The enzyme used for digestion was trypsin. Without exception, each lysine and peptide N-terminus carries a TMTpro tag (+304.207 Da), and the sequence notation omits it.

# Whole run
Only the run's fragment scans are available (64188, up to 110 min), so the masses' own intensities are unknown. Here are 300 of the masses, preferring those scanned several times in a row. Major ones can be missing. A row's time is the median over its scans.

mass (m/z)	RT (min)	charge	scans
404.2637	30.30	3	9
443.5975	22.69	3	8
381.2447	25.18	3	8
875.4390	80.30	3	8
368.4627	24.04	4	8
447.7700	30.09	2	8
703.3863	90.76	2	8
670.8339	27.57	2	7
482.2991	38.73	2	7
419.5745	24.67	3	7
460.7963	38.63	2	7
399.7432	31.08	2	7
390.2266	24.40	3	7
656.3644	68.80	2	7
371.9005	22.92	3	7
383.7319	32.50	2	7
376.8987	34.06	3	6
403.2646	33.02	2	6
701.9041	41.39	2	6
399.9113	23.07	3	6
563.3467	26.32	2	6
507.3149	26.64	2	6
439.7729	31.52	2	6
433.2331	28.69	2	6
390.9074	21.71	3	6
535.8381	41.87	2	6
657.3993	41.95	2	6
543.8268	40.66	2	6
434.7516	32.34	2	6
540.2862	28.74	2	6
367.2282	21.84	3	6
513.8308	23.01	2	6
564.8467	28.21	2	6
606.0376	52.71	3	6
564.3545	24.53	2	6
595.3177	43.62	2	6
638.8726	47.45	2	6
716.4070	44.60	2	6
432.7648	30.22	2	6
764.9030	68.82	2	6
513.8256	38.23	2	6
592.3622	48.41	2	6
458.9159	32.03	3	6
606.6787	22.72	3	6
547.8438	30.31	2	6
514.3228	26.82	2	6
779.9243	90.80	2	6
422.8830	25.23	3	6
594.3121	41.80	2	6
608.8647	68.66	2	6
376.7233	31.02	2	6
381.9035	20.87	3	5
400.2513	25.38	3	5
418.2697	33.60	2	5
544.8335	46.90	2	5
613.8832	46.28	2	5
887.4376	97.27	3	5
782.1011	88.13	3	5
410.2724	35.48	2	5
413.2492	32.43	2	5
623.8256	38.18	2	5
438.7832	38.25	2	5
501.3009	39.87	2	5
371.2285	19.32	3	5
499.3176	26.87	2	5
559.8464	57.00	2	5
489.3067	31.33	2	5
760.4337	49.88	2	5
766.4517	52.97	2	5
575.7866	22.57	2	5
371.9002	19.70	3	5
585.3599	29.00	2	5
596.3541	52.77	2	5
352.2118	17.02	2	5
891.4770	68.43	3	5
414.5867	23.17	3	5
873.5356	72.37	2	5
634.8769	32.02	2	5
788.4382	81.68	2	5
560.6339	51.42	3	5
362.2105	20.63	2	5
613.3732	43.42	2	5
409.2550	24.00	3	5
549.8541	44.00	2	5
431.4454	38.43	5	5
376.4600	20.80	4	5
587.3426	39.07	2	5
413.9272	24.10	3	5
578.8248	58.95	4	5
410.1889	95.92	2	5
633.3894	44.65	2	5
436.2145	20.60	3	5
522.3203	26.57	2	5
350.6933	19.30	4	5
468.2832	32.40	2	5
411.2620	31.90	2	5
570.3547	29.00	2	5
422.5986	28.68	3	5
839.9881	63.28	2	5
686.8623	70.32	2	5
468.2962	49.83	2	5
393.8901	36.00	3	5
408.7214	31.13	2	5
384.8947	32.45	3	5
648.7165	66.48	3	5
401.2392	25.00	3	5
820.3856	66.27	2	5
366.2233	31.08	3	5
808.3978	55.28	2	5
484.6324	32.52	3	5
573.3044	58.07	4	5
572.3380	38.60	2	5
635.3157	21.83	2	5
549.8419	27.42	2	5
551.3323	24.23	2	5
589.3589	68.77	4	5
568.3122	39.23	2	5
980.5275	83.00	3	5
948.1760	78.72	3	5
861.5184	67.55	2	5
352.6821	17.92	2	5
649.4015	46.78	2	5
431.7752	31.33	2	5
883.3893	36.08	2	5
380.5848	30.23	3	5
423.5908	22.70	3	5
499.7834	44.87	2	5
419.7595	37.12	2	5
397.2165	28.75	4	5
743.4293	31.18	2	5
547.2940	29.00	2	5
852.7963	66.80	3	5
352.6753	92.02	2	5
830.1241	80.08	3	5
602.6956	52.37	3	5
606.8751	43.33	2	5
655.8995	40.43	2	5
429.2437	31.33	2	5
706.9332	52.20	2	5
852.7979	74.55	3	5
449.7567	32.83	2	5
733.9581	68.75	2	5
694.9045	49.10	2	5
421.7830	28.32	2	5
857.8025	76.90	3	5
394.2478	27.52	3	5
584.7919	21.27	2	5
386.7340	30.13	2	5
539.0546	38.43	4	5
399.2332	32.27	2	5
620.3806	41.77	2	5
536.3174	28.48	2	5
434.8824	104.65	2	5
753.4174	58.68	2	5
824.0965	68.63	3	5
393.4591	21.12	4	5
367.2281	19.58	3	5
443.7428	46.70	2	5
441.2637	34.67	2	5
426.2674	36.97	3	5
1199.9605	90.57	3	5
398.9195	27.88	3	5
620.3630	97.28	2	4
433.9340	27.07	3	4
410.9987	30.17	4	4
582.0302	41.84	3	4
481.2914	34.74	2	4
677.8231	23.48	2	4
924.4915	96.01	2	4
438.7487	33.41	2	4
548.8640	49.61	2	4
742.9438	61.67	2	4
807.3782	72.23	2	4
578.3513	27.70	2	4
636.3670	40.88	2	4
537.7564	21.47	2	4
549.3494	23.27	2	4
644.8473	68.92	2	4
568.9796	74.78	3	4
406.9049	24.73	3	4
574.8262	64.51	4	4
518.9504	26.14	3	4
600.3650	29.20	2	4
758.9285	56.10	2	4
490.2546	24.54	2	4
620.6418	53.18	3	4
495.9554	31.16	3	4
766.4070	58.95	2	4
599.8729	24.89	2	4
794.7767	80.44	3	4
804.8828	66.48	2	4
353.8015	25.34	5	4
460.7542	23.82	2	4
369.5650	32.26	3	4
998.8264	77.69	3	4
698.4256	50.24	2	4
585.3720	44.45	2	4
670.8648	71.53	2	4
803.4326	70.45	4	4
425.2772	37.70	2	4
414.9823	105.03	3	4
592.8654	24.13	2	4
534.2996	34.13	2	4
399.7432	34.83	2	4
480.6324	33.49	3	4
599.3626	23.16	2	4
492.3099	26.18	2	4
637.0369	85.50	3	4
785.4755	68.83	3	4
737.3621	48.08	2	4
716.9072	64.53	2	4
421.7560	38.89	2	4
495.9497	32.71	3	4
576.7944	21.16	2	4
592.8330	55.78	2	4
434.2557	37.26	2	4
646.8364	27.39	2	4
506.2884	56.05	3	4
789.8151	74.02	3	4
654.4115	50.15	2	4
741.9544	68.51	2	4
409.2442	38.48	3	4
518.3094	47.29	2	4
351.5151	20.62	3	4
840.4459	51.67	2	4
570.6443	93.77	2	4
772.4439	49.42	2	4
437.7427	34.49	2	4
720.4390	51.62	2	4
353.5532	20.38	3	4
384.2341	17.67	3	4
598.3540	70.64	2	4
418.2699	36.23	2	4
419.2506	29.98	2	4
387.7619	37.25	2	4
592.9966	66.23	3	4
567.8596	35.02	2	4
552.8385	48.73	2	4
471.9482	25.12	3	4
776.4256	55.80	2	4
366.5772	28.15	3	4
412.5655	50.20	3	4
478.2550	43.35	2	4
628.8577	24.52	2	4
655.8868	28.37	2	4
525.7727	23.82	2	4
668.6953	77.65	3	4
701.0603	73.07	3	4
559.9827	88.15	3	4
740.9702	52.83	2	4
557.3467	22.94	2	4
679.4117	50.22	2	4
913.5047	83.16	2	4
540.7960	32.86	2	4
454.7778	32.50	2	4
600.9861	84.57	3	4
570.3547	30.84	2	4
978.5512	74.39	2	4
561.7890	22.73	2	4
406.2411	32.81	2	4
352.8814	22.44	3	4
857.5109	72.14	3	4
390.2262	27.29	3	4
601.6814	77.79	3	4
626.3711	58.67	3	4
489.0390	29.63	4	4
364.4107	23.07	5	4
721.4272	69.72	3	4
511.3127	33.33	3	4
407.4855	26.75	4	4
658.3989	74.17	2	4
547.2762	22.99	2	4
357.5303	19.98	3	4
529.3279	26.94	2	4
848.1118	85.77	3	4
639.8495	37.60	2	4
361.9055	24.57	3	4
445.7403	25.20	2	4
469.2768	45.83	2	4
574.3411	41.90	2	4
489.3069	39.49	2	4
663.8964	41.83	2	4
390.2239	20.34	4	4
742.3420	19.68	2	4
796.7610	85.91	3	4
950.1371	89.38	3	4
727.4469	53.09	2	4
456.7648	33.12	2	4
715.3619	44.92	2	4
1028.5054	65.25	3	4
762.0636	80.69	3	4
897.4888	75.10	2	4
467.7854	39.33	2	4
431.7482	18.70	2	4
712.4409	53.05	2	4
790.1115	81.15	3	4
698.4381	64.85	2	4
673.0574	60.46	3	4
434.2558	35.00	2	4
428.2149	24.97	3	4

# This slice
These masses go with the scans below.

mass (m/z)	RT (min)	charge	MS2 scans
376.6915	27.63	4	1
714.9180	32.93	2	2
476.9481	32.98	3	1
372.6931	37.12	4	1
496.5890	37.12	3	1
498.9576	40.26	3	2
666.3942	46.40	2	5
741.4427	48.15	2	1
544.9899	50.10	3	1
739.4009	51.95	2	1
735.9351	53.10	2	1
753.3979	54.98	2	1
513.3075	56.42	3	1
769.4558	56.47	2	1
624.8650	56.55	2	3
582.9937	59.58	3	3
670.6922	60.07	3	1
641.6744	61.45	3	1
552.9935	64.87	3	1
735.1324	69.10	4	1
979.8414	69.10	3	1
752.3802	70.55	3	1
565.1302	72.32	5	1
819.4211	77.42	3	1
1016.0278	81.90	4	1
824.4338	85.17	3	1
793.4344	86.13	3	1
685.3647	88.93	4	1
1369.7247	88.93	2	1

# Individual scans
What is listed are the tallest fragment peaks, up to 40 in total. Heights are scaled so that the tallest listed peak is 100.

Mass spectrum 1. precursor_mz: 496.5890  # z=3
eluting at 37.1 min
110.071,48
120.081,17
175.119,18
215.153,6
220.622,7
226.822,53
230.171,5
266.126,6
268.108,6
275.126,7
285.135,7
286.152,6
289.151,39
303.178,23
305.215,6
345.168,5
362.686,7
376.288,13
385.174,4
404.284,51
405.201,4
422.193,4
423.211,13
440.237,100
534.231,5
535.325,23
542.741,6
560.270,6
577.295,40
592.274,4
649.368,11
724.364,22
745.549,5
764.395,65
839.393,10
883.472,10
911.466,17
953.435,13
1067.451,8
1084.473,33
Explained peaks:
  110.071 immonium H
  120.081 immonium F
  175.119 y1
  220.622 y3(2+)
  266.126 int. HQ
  275.126 int. HH
  285.135 int. FH
  286.152 y2-NH3
  289.151 y4(2+)
  303.178 y2
  305.215 tag ion
  362.686 y5(2+)
  376.288 a1
  404.284 b1
  422.193 int. FHH
  423.211 y3-NH3
  440.237 y3
  534.231 y8-NH3(2+)
  535.325 b2
  542.741 y8(2+)
  560.270 y4-NH3
  577.295 y4
  649.368 b3
  724.364 y5
  764.395 b4
  839.393 y6
  883.472 a5
  911.466 b5
  953.435 y7
  1067.451 y8-NH3
  1084.473 y8
Sequences that fit: {"VMNDFHHQR": "99%"}

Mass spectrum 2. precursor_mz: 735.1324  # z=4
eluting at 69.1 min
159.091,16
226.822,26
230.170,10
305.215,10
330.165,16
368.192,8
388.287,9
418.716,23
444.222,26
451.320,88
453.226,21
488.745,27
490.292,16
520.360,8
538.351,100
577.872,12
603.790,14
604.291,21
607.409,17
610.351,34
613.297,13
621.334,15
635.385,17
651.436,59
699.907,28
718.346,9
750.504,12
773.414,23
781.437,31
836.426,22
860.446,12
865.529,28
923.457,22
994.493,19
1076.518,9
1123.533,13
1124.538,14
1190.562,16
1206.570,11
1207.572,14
Explained peaks:
  159.091 immonium W
  305.215 tag ion
  451.320 y1
  520.360 y4(2+)
  577.872 y5(2+)
  607.409 y3
  610.351 b3
  621.334 y10(3+)
  635.385 y6(2+)
  699.907 y7(2+)
  773.414 b4
  781.437 y8(2+)
  860.446 b5
  1076.518 b7
  1190.562 b8
Sequences that fit: {"TGFYSSENWYEDDKGVK": "99%"}
Likely also present: GQMNTSAETIDVLSK, charge 3, m/z 734.73; its peaks: b2 490.292, y2 538.351, y3 651.436, y4 750.504, b5 836.426, y5 865.529, b6 923.457, b7 994.493, b8 1123.533

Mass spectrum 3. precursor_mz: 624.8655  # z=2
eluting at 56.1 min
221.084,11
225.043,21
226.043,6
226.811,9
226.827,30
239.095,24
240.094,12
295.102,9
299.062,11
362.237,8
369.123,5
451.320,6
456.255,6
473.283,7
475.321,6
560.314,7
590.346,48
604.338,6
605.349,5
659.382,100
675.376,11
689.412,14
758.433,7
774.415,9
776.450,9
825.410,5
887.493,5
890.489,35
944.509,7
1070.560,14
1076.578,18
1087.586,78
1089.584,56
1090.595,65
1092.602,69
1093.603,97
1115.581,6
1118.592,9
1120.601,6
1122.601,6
Explained peaks:
  362.237 b1
  456.255 y4-NH3
  473.283 y4
  475.321 b2
  560.314 y5
  590.346 b3
  659.382 y6
  689.412 b4
  758.433 b5-H2O
  774.415 y7
  776.450 b5
  887.493 y8
  890.489 b6
Sequences that fit: {"GLDVSNIAR": "99%"}

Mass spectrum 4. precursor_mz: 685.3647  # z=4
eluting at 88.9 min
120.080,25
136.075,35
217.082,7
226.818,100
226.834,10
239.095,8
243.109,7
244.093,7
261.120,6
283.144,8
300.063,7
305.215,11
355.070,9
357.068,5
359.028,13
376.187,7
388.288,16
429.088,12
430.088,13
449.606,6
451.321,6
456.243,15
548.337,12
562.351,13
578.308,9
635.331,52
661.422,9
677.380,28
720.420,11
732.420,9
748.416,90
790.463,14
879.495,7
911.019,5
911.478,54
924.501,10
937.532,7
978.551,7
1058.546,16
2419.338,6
Explained peaks:
  120.080 immonium F
  136.075 immonium Y
  217.082 int. DT
  243.109 y2-H2O
  244.093 y2-NH3
  261.120 y2
  305.215 tag ion
  376.187 int. FID
  548.337 int. DK
  562.351 int. KE
  578.308 b3
  635.331 b4
  661.422 int. IDK
  677.380 int. DKE
  720.420 a5
  748.416 b5
  790.463 int. IDKE
  911.478 b6
  924.501 b11(2+)
  1058.546 b7
Sequences that fit: {"SGEGLYFIDKELSTLDTQN": "90%"}

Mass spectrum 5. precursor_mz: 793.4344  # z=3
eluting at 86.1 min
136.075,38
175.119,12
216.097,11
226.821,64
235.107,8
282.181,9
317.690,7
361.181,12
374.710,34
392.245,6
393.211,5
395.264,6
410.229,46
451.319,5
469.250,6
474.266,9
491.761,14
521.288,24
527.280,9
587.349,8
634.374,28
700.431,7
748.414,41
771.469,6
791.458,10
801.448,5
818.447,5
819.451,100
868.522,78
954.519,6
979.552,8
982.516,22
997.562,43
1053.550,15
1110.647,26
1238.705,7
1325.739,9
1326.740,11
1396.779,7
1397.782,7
Explained peaks:
  136.075 immonium Y
  175.119 y1
  216.097 int. SQ
  235.107 int. AY
  282.181 int. PAL
  361.181 y3
  392.245 b1
  395.264 int. PALL
  474.266 y4
  521.288 b2
  587.349 y5
  634.374 b3
  700.431 y6
  748.414 b4
  771.469 y7
  791.458 a5
  819.451 b5
  868.522 y8
  954.519 a6
  979.552 y9-H2O
  982.516 b6
  997.562 y9
  1053.550 b7
  1110.647 y10
  1238.705 y11
  1325.739 y12
  1326.740 y12 M+1
  1396.779 y13
  1397.782 y13 M+1
Sequences that fit: {"SELNAYASQIEPALLIADR": "99%"}

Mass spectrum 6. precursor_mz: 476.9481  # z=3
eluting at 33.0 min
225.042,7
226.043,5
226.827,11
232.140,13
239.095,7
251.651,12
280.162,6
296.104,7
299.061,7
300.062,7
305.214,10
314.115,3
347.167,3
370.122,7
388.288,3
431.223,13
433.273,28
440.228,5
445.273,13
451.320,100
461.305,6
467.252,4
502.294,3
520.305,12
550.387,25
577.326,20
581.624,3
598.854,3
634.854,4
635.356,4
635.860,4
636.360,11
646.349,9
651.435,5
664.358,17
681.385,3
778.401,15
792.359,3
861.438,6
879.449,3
Explained peaks:
  305.214 tag ion
  433.273 b1
  451.320 y1
  502.294 b2-H2O
  520.305 b2
  550.387 y2
  577.326 b3
  636.360 a4
  646.349 b4-H2O
  651.435 y3
  664.358 b4
  778.401 b5
  861.438 b6-H2O
  879.449 b6
Sequences that fit: {"QSGSNTVK": "99%"}

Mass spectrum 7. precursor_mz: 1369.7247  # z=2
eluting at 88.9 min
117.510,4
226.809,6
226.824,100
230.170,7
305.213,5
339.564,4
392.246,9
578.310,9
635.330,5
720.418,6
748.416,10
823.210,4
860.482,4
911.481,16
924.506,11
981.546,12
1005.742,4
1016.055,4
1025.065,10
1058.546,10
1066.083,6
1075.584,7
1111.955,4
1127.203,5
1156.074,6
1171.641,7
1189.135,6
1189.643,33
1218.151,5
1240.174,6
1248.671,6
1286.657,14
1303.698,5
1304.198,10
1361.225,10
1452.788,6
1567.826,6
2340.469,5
Same neutral mass as scan 4, in a different charge state and at about the same time. The peaks in common include scan 4's b3, b4, b5, b6, b7 and b11(2+).
Explained peaks:
  305.213 tag ion
  392.246 b1
  578.310 b3
  635.330 b4
  720.418 a5
  748.416 b5
  911.481 b6
  924.506 b11(2+)
  1016.055 b13-NH3(2+)
  1058.546 b7
  1066.083 b14-H2O(2+)
  1171.641 b8
  1189.135 b16(2+)
  1286.657 b9
  1303.698 b18(2+)
  1304.198 b18(2+) M+1
  1361.225 parent-NH3(2+)
  1452.788 y10
  1567.826 y11
Sequences that fit: {"SGEGLYFIDKELSTLDTQN": "99%"}

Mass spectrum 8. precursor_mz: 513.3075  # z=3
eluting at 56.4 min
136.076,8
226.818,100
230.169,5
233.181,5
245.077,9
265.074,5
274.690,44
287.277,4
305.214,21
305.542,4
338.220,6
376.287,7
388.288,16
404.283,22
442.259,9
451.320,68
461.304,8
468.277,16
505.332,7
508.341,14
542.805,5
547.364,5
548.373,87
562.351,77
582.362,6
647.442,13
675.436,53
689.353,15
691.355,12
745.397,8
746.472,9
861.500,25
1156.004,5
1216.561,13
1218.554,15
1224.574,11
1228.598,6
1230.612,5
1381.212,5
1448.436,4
Explained peaks:
  245.077 int. DE
  274.690 y2(2+)
  305.214 tag ion
  376.287 a1
  404.283 b1
  451.320 y1
  505.332 b2
  548.373 y2
  562.351 b3
  647.442 a4
  675.436 b4
  746.472 b5
  861.500 b6
Sequences that fit: {"VTGLADEPK": "99%"}

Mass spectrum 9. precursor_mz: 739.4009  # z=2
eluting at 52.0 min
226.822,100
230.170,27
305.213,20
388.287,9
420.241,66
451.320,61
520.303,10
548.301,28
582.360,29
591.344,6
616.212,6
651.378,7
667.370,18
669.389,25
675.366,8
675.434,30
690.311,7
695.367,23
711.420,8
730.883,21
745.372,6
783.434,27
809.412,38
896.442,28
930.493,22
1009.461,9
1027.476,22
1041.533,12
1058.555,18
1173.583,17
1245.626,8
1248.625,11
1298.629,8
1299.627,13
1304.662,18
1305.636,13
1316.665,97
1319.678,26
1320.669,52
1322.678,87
Explained peaks:
  305.213 tag ion
  420.241 b1
  451.320 y1
  520.303 a2
  548.301 b2
  582.360 y2
  651.378 y3-H2O
  667.370 a3
  669.389 y3
  695.367 b3
  730.883 parent-NH3(2+)
  783.434 y4
  809.412 b4
  896.442 b5
  930.493 y5
  1009.461 b6-H2O
  1027.476 b6
  1041.533 y6-NH3
  1058.555 y6
Sequences that fit: {"DQFNSMK": "99%"}

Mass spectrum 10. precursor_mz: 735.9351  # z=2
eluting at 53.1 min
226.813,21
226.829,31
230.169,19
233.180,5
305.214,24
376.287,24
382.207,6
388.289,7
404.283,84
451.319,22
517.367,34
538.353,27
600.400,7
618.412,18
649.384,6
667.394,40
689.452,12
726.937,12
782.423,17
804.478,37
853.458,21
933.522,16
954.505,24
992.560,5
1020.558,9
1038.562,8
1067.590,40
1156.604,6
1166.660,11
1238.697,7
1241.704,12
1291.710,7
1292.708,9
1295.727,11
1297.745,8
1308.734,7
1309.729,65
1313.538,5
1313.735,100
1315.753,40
Explained peaks:
  305.214 tag ion
  376.287 a1
  404.283 b1
  451.319 y1
  517.367 b2
  538.353 y2
  600.400 b3-H2O
  618.412 b3
  649.384 y3-H2O
  667.394 y3
  689.452 b4
  726.937 parent-H2O(2+)
  782.423 y4
  804.478 b5
  853.458 y5
  933.522 b6
  954.505 y6
  992.560 a7
  1020.558 b7
  1067.590 y7
Sequences that fit: {"VLTADESK": "99%"}

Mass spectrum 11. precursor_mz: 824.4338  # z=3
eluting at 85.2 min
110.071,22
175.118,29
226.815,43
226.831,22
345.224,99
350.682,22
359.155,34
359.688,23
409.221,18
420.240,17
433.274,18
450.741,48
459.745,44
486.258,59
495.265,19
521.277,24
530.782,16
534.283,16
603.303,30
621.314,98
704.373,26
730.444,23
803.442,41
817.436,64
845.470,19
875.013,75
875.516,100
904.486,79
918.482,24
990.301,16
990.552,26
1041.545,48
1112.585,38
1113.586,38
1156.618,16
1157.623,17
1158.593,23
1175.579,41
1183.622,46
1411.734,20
Explained peaks:
  110.071 immonium H
  175.118 y1
  345.224 y3
  359.155 int. TAAD
  409.221 int. AHTV
  420.240 b1
  521.277 y9(2+)
  534.283 b2
  603.303 b3-H2O
  621.314 b3
  704.373 y6
  803.442 y7
  817.436 b5
  904.486 y8
  918.482 b6
  1041.545 y9
  1112.585 y10
  1113.586 y10 M+1
  1175.579 b9
  1183.622 y11
  1411.734 y13
Sequences that fit: {"DNSPVTAADIAAHTVIMDGLR": "99%"}

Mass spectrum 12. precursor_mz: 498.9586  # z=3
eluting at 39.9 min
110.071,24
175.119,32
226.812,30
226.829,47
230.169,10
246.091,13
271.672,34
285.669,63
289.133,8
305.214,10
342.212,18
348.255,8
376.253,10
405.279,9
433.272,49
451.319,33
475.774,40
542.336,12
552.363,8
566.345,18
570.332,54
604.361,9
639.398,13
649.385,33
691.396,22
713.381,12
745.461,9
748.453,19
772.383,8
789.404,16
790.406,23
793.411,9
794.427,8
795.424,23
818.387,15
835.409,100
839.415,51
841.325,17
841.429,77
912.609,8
Explained peaks:
  110.071 immonium H
  285.669 b3(2+)
  305.214 tag ion
  342.212 b4(2+)
  405.279 a2
  433.272 b2
  451.319 y1
  542.336 a3
  566.345 y2
  570.332 b3
  649.385 y3-CH4SO
  713.381 y3
  748.453 y4-CH4SO
  795.424 y4-NH3
Sequences that fit: {"GAHIVM(+15.99)DK": "98%"}

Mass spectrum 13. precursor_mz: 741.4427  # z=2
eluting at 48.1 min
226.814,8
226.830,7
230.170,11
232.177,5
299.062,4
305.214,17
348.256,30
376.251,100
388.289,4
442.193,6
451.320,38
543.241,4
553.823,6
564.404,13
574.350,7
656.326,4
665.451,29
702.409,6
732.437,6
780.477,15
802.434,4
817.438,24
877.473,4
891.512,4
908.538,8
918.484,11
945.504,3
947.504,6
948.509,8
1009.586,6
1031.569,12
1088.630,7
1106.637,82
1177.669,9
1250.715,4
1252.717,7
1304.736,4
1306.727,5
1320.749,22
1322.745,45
Explained peaks:
  305.214 tag ion
  348.256 a1
  376.251 b1
  442.193 int. PTQD
  451.320 y1
  543.241 int. PTQDT
  553.823 y7(2+)
  564.404 y2
  574.350 b3
  656.326 int. PTQDTL
  665.451 y3
  702.409 b4
  732.437 parent-H2O(2+)
  780.477 y4
  817.438 b5
  891.512 y5-NH3
  908.538 y5
  918.484 b6
  1009.586 y6
  1031.569 b7
  1088.630 y7-H2O
  1106.637 y7
Sequences that fit: {"APTQDTLK": "99%"}

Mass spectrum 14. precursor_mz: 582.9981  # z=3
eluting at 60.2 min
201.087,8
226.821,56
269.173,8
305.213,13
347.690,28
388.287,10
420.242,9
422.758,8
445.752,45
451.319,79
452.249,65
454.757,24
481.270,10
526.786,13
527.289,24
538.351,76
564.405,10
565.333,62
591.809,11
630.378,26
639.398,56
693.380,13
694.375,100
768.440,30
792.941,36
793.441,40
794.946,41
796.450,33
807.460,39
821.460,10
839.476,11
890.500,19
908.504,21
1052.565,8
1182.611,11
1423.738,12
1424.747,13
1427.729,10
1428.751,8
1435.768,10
Explained peaks:
  201.087 int. AE
  305.213 tag ion
  420.242 y5(2+)
  451.319 y1
  452.249 b1
  538.351 y2
  565.333 b2
  630.378 b3-CH4SO
  639.398 y3
  694.375 b3
  768.440 y4
  807.460 b4
  821.460 y5-H2O
  839.476 y5
  890.500 b5-H2O
  908.504 b5
Sequences that fit: {"M(+15.99)LELTAETSK": "99%"}

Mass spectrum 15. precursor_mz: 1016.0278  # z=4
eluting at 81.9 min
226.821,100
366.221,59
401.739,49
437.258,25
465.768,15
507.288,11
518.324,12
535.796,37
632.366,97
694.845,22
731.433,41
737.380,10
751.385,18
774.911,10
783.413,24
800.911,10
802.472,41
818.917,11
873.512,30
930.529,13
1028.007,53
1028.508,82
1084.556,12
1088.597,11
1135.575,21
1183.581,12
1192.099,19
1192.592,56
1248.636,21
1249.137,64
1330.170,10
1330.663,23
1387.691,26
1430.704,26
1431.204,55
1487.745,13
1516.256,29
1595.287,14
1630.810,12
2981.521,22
Explained peaks:
  518.324 b3
  632.366 b4
  731.433 b5
  800.911 y13(2+)
  802.472 b6
  873.512 b7
  930.529 b8
  1028.007 y17(2+)
  1028.508 y17(2+) M+1
  1084.556 y18(2+)
  1088.597 b10
  1183.581 y20-NH3(2+)
  1192.099 y20(2+)
  1248.636 y21(2+)
  1330.170 y22(2+)
  1330.663 y22(2+) M+1
  1430.704 y24(2+)
  1431.204 y24(2+) M+1
Sequences that fit: {"GGVNVAAGTGISNYINTIPVEEQPEYPGNLELERR": "90%"}

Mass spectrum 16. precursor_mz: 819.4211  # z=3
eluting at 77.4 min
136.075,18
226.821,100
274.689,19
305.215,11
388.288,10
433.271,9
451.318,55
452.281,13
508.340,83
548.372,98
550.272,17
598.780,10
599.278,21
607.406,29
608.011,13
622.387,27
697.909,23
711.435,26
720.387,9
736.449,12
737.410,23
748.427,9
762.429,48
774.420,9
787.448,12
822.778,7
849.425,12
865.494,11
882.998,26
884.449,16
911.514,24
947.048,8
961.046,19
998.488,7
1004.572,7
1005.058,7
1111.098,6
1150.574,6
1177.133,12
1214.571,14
Explained peaks:
  136.075 immonium Y
  305.215 tag ion
  451.318 y1
  452.281 b1
  508.340 y2
  607.406 y3
  622.387 b3
  736.449 y4
  737.410 b4
  865.494 y5
  884.449 b5
  998.488 b6
  1214.571 b8
Sequences that fit: {"FGIDM(+15.99)NTDYTLEEVGK": "99%"}

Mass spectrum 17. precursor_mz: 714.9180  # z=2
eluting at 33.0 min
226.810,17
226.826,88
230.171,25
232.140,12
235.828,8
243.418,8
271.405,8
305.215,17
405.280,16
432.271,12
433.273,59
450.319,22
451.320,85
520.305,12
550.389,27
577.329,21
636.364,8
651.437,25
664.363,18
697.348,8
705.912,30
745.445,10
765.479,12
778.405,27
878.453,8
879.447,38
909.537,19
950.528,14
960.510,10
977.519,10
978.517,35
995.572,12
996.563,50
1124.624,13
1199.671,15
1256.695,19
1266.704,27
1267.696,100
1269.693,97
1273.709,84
The same neutral mass as scan 6, at another charge and at about the same time. The peaks in common include that scan's b2, b3, b4, b5, b6, y1, y2 and y3.
Explained peaks:
  305.215 tag ion
  405.280 a1
  433.273 b1
  451.320 y1
  520.305 b2
  550.389 y2
  577.329 b3
  636.364 a4
  651.437 y3
  664.363 b4
  705.912 parent-H2O(2+)
  765.479 y4
  778.405 b5
  879.447 b6
  909.537 y6
  950.528 a7
  960.510 b7-H2O
  978.517 b7
  996.563 y7
Sequences that fit: {"QSGSNTVK": "99%"}

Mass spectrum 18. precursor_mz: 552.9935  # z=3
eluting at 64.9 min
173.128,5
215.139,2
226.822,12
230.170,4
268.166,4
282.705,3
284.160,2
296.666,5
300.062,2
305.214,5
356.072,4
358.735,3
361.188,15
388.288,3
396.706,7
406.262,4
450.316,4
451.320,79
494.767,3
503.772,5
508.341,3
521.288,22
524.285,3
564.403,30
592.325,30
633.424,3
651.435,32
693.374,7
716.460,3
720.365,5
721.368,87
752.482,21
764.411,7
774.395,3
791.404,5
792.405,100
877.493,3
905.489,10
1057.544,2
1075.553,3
Explained peaks:
  215.139 int. LT
  282.705 y2(2+)
  305.214 tag ion
  406.262 b1
  451.320 y1
  521.288 b2
  564.403 y2
  592.325 b3
  633.424 y3-H2O
  651.435 y3
  693.374 a4
  721.368 b4
  752.482 y4
  764.411 a5
  774.395 b5-H2O
  792.405 b5
  877.493 a6
  905.489 b6
  1075.553 b8-H2O
Sequences that fit: {"TDAEALTSLK": "99%"}

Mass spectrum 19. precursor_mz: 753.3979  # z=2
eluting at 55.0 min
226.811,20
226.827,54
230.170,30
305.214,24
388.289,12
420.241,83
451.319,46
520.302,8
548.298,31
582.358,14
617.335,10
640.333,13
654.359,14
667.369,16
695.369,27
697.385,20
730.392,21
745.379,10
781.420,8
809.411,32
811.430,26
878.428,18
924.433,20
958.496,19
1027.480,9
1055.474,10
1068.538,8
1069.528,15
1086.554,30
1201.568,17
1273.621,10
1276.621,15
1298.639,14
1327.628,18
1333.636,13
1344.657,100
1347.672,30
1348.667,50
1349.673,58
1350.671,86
Compared with scan 9, the neutral mass is about 27.99 Da heavier. The peaks in common include scan 9's b1, b2, b3, b4, y1 and y2. Moved by the same mass: that scan's b5 to 924.433, b6 to 1055.474, y3 to 697.385, y4 to 811.430, y5 to 958.496.
Explained peaks:
  305.214 tag ion
  420.241 b1
  451.319 y1
  520.302 a2
  548.298 b2
  582.358 y2
  667.369 a3
  695.369 b3
  697.385 y3
  809.411 b4
  811.430 y4
  924.433 b5
  958.496 y5
  1027.480 a6
  1055.474 b6
  1068.538 y6-H2O
  1069.528 y6-NH3
  1086.554 y6
Sequences that fit: {"DQFNS(+27.99)MK": "90%"}

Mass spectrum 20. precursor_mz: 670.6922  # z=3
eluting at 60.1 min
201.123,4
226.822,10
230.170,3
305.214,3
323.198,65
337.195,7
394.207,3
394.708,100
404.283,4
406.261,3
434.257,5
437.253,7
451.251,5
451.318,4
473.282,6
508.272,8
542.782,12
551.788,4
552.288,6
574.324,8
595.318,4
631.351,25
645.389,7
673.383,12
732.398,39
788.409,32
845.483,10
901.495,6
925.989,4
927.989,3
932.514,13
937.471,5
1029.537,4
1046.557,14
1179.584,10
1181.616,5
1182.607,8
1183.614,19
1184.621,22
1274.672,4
Explained peaks: no ion series assigned
Sequences that fit: unknown

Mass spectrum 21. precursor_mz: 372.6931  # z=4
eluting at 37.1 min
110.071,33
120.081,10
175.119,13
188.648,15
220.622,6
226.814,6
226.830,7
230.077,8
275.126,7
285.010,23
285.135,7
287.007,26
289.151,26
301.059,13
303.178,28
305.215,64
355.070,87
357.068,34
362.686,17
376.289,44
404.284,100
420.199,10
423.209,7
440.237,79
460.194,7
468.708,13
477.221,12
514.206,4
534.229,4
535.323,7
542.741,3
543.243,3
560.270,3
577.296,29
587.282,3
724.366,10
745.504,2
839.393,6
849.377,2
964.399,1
The same neutral mass as scan 1, in a different charge state and at about the same time. Recurring here: scan 1's y3, y3(2+), y4, y4(2+), y5, y5(2+), y6 and y8(2+).
Explained peaks:
  110.071 immonium H
  120.081 immonium F
  175.119 y1
  220.622 y3(2+)
  230.077 int. ND
  275.126 int. HH
  285.135 int. FH
  289.151 y4(2+)
  303.178 y2
  305.215 tag ion
  362.686 y5(2+)
  376.289 a1
  404.284 b1
  420.199 y6(2+)
  423.209 y3-NH3
  440.237 y3
  468.708 y7-NH3(2+)
  477.221 y7(2+)
  514.206 int. NDFH
  534.229 y8-NH3(2+)
  535.323 b2
  542.741 y8(2+)
  543.243 y8(2+) M+1
  560.270 y4-NH3
  577.296 y4
  724.366 y5
  839.393 y6
Sequences that fit: {"VMNDFHHQR": "99%"}

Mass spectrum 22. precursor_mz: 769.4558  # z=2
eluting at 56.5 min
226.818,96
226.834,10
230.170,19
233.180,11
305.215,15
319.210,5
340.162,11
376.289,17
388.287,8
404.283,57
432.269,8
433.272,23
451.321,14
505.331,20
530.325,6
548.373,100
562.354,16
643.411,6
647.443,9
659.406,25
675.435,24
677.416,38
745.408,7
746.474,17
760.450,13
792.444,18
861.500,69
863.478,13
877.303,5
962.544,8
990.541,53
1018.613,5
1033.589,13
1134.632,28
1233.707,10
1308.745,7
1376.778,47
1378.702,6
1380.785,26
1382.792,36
The same neutral mass as scan 8, in a different charge state and at about the same time. The peaks in common include that scan's b1, b2, b3, b4, b5, b6, y1 and y2.
Explained peaks:
  305.215 tag ion
  376.289 a1
  404.283 b1
  451.321 y1
  505.331 b2
  548.373 y2
  562.354 b3
  647.443 a4
  659.406 y3-H2O
  675.435 b4
  677.416 y3
  746.474 b5
  760.450 parent-H2O(2+)
  792.444 y4
  861.500 b6
  863.478 y5
  962.544 a7
  990.541 b7
  1033.589 y7
  1134.632 y8
Sequences that fit: {"VTGLADEPK": "99%"}

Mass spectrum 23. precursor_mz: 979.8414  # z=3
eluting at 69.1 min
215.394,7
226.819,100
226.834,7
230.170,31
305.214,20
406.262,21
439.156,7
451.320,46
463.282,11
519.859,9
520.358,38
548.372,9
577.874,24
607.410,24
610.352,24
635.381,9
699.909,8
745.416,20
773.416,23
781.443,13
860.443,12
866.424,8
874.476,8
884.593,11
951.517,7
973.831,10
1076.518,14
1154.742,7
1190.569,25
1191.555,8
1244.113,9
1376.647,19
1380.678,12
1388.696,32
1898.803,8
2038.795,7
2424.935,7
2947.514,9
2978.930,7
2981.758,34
Same neutral mass as scan 2, in a different charge state and at about the same time. Recurring here: scan 2's b8, y1, y3, y4(2+), y5(2+), y6(2+), y7(2+) and y8(2+).
Explained peaks:
  305.214 tag ion
  406.262 b1
  451.320 y1
  463.282 b2
  520.358 y4(2+)
  577.874 y5(2+)
  607.410 y3
  610.352 b3
  635.381 y6(2+)
  699.909 y7(2+)
  745.416 a4
  773.416 b4
  781.443 y8(2+)
  860.443 b5
  874.476 y9(2+)
  973.831 parent-H2O(3+)
  1076.518 b7
  1154.742 y5
  1190.569 b8
  1244.113 b16(2+)
  1376.647 b9
  1898.803 b13
Sequences that fit: {"TGFYSSENWYEDDKGVK": "99%"}

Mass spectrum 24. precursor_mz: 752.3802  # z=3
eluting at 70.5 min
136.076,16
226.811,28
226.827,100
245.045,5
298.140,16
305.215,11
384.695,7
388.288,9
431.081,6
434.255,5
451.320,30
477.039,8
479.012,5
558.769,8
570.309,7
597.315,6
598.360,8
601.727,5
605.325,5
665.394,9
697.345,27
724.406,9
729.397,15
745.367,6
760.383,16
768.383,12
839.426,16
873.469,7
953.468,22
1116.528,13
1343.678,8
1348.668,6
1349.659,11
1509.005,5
Explained peaks:
  136.076 immonium Y
  298.140 int. PAE
  305.215 tag ion
  451.320 y1
  570.309 y7(2+)
  598.360 y2
  665.394 y3-CH4SO
  697.345 b3
  729.397 y3
  768.383 b4
  839.426 b5
  953.468 b6
  1116.528 b7
Sequences that fit: {"YNDAANYPAEIMM(+15.99)K": "90%", "YNDAANYPAEIM(+15.99)MK": "5%"}
Too few site-determining ions to place the modification firmly.

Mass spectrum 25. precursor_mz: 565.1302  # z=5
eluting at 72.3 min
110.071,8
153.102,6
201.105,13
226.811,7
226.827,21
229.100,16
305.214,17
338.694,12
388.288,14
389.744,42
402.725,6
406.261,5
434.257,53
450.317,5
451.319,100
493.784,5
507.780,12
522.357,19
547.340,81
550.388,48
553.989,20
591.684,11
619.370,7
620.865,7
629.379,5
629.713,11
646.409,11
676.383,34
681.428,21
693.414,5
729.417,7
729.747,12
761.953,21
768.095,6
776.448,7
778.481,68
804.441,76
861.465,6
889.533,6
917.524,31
Explained peaks:
  110.071 immonium H
  305.214 tag ion
  406.261 a1
  434.257 b1
  451.319 y1
  522.357 y2
  547.340 b2
  553.989 b9(3+)
  591.684 b10(3+)
  619.370 y3-NH3
  629.379 b11(3+)
  629.713 b11(3+) M+1
  646.409 b3
  729.417 b14(3+)
  729.747 b14(3+) M+1
  761.953 b8(2+)
Sequences that fit: {"EIVSELDKHIIGQDNAK": "99%"}

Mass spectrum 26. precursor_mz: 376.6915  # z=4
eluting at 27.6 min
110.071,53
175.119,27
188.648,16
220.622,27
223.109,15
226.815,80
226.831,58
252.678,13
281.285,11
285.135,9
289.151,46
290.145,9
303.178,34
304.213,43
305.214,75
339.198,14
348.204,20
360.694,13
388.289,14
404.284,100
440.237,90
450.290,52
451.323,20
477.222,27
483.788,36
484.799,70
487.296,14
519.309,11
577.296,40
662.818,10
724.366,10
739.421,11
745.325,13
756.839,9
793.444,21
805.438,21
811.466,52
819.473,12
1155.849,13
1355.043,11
Against scan 1, this peptide measures about 15.99 Da heavier. Recurring here: that scan's b1, y1, y2, y3, y3(2+), y4, y4(2+) and y5.
Explained peaks:
  110.071 immonium H
  175.119 y1
  220.622 y3(2+)
  289.151 y4(2+)
  303.178 y2
  305.214 tag ion
  360.694 parent-CH4SO(4+)
  404.284 b1
  440.237 y3
  477.222 y7(2+)
  577.296 y4
  724.366 y5
Sequences that fit: {"VM(+15.99)NDFHHQR": "99%"}

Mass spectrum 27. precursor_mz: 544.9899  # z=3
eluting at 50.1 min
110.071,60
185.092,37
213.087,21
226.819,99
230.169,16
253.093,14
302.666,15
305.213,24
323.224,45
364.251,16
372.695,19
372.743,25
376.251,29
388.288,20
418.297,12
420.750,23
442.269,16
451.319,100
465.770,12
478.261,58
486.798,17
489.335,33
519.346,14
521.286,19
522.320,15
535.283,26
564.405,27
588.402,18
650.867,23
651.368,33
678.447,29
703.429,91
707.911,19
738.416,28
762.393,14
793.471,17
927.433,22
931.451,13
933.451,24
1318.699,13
Explained peaks:
  110.071 immonium H
  253.093 int. DH
  305.213 tag ion
  376.251 b1
  420.750 b5(2+)
  451.319 y1
  465.770 y5(2+)
  478.261 b6(2+)
  489.335 b2
  535.283 b7(2+)
  564.405 y2
  588.402 b3
  678.447 y3
  703.429 b4
  793.471 y4
Sequences that fit: {"ALVDHDNIK": "99%"}

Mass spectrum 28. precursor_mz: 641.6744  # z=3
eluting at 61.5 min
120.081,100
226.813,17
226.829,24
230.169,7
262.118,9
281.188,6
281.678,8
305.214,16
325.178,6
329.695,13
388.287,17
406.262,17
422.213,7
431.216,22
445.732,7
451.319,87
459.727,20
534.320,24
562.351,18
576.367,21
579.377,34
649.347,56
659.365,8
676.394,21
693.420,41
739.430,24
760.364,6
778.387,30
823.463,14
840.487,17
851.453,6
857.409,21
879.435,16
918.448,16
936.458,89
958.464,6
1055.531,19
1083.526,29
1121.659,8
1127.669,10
Explained peaks:
  120.081 immonium F
  262.118 int. FN
  281.678 y2-NH3(2+)
  305.214 tag ion
  406.262 b1
  451.319 y1
  534.320 b2
  562.351 y2-NH3
  579.377 y2
  649.347 b3
  676.394 y3-NH3
  693.420 y3
  778.387 b4
  823.463 y4-NH3
  840.487 y4
  879.435 b5
  918.448 b6-H2O
  936.458 b6
  1055.531 a7
  1083.526 b7
Sequences that fit: {"TQDETGFFNQK": "99%"}

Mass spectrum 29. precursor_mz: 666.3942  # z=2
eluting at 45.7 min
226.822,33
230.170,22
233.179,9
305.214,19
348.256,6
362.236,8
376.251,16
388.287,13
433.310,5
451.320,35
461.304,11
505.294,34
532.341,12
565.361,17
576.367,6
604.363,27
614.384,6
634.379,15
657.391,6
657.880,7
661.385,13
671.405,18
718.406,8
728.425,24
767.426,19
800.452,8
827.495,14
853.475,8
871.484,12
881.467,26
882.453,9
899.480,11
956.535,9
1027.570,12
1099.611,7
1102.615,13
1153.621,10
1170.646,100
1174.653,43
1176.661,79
Explained peaks:
  305.214 tag ion
  362.236 b1
  433.310 a2
  451.320 y1
  461.304 b2
  532.341 b3
  614.384 y2
  657.391 parent-H2O(2+)
  657.880 parent-NH3(2+)
  661.385 b4
  671.405 y3
  718.406 b5
  800.452 y4
  853.475 y5-H2O
  871.484 y5
  881.467 b6
Sequences that fit: {"GVAEGYK": "99%"}

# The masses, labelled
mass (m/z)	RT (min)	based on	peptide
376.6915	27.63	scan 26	VM(+15.99)NDFHHQR
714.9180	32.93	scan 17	QSGSNTVK
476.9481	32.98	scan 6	QSGSNTVK
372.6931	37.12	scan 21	VMNDFHHQR
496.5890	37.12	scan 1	VMNDFHHQR
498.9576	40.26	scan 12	GAHIVM(+15.99)DK
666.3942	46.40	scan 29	GVAEGYK
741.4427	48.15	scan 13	APTQDTLK
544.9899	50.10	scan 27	ALVDHDNIK
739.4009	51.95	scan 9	DQFNSMK
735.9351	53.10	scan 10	VLTADESK
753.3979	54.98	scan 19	DQFNS(+27.99)MK
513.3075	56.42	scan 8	VTGLADEPK
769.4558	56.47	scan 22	VTGLADEPK
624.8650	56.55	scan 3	GLDVSNIAR
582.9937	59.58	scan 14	M(+15.99)LELTAETSK
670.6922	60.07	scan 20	not assigned
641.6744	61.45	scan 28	TQDETGFFNQK
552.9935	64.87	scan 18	TDAEALTSLK
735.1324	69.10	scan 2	TGFYSSENWYEDDKGVK
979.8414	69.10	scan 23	TGFYSSENWYEDDKGVK
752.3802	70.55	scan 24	YNDAANYPAEIMM(+15.99)K (site uncertain)
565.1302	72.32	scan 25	EIVSELDKHIIGQDNAK
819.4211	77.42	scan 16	FGIDM(+15.99)NTDYTLEEVGK
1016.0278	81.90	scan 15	GGVNVAAGTGISNYINTIPVEEQPEYPGNLELERR
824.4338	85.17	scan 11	DNSPVTAADIAAHTVIMDGLR
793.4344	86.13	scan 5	SELNAYASQIEPALLIADR
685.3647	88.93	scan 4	SGEGLYFIDKELSTLDTQN
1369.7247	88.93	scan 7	SGEGLYFIDKELSTLDTQN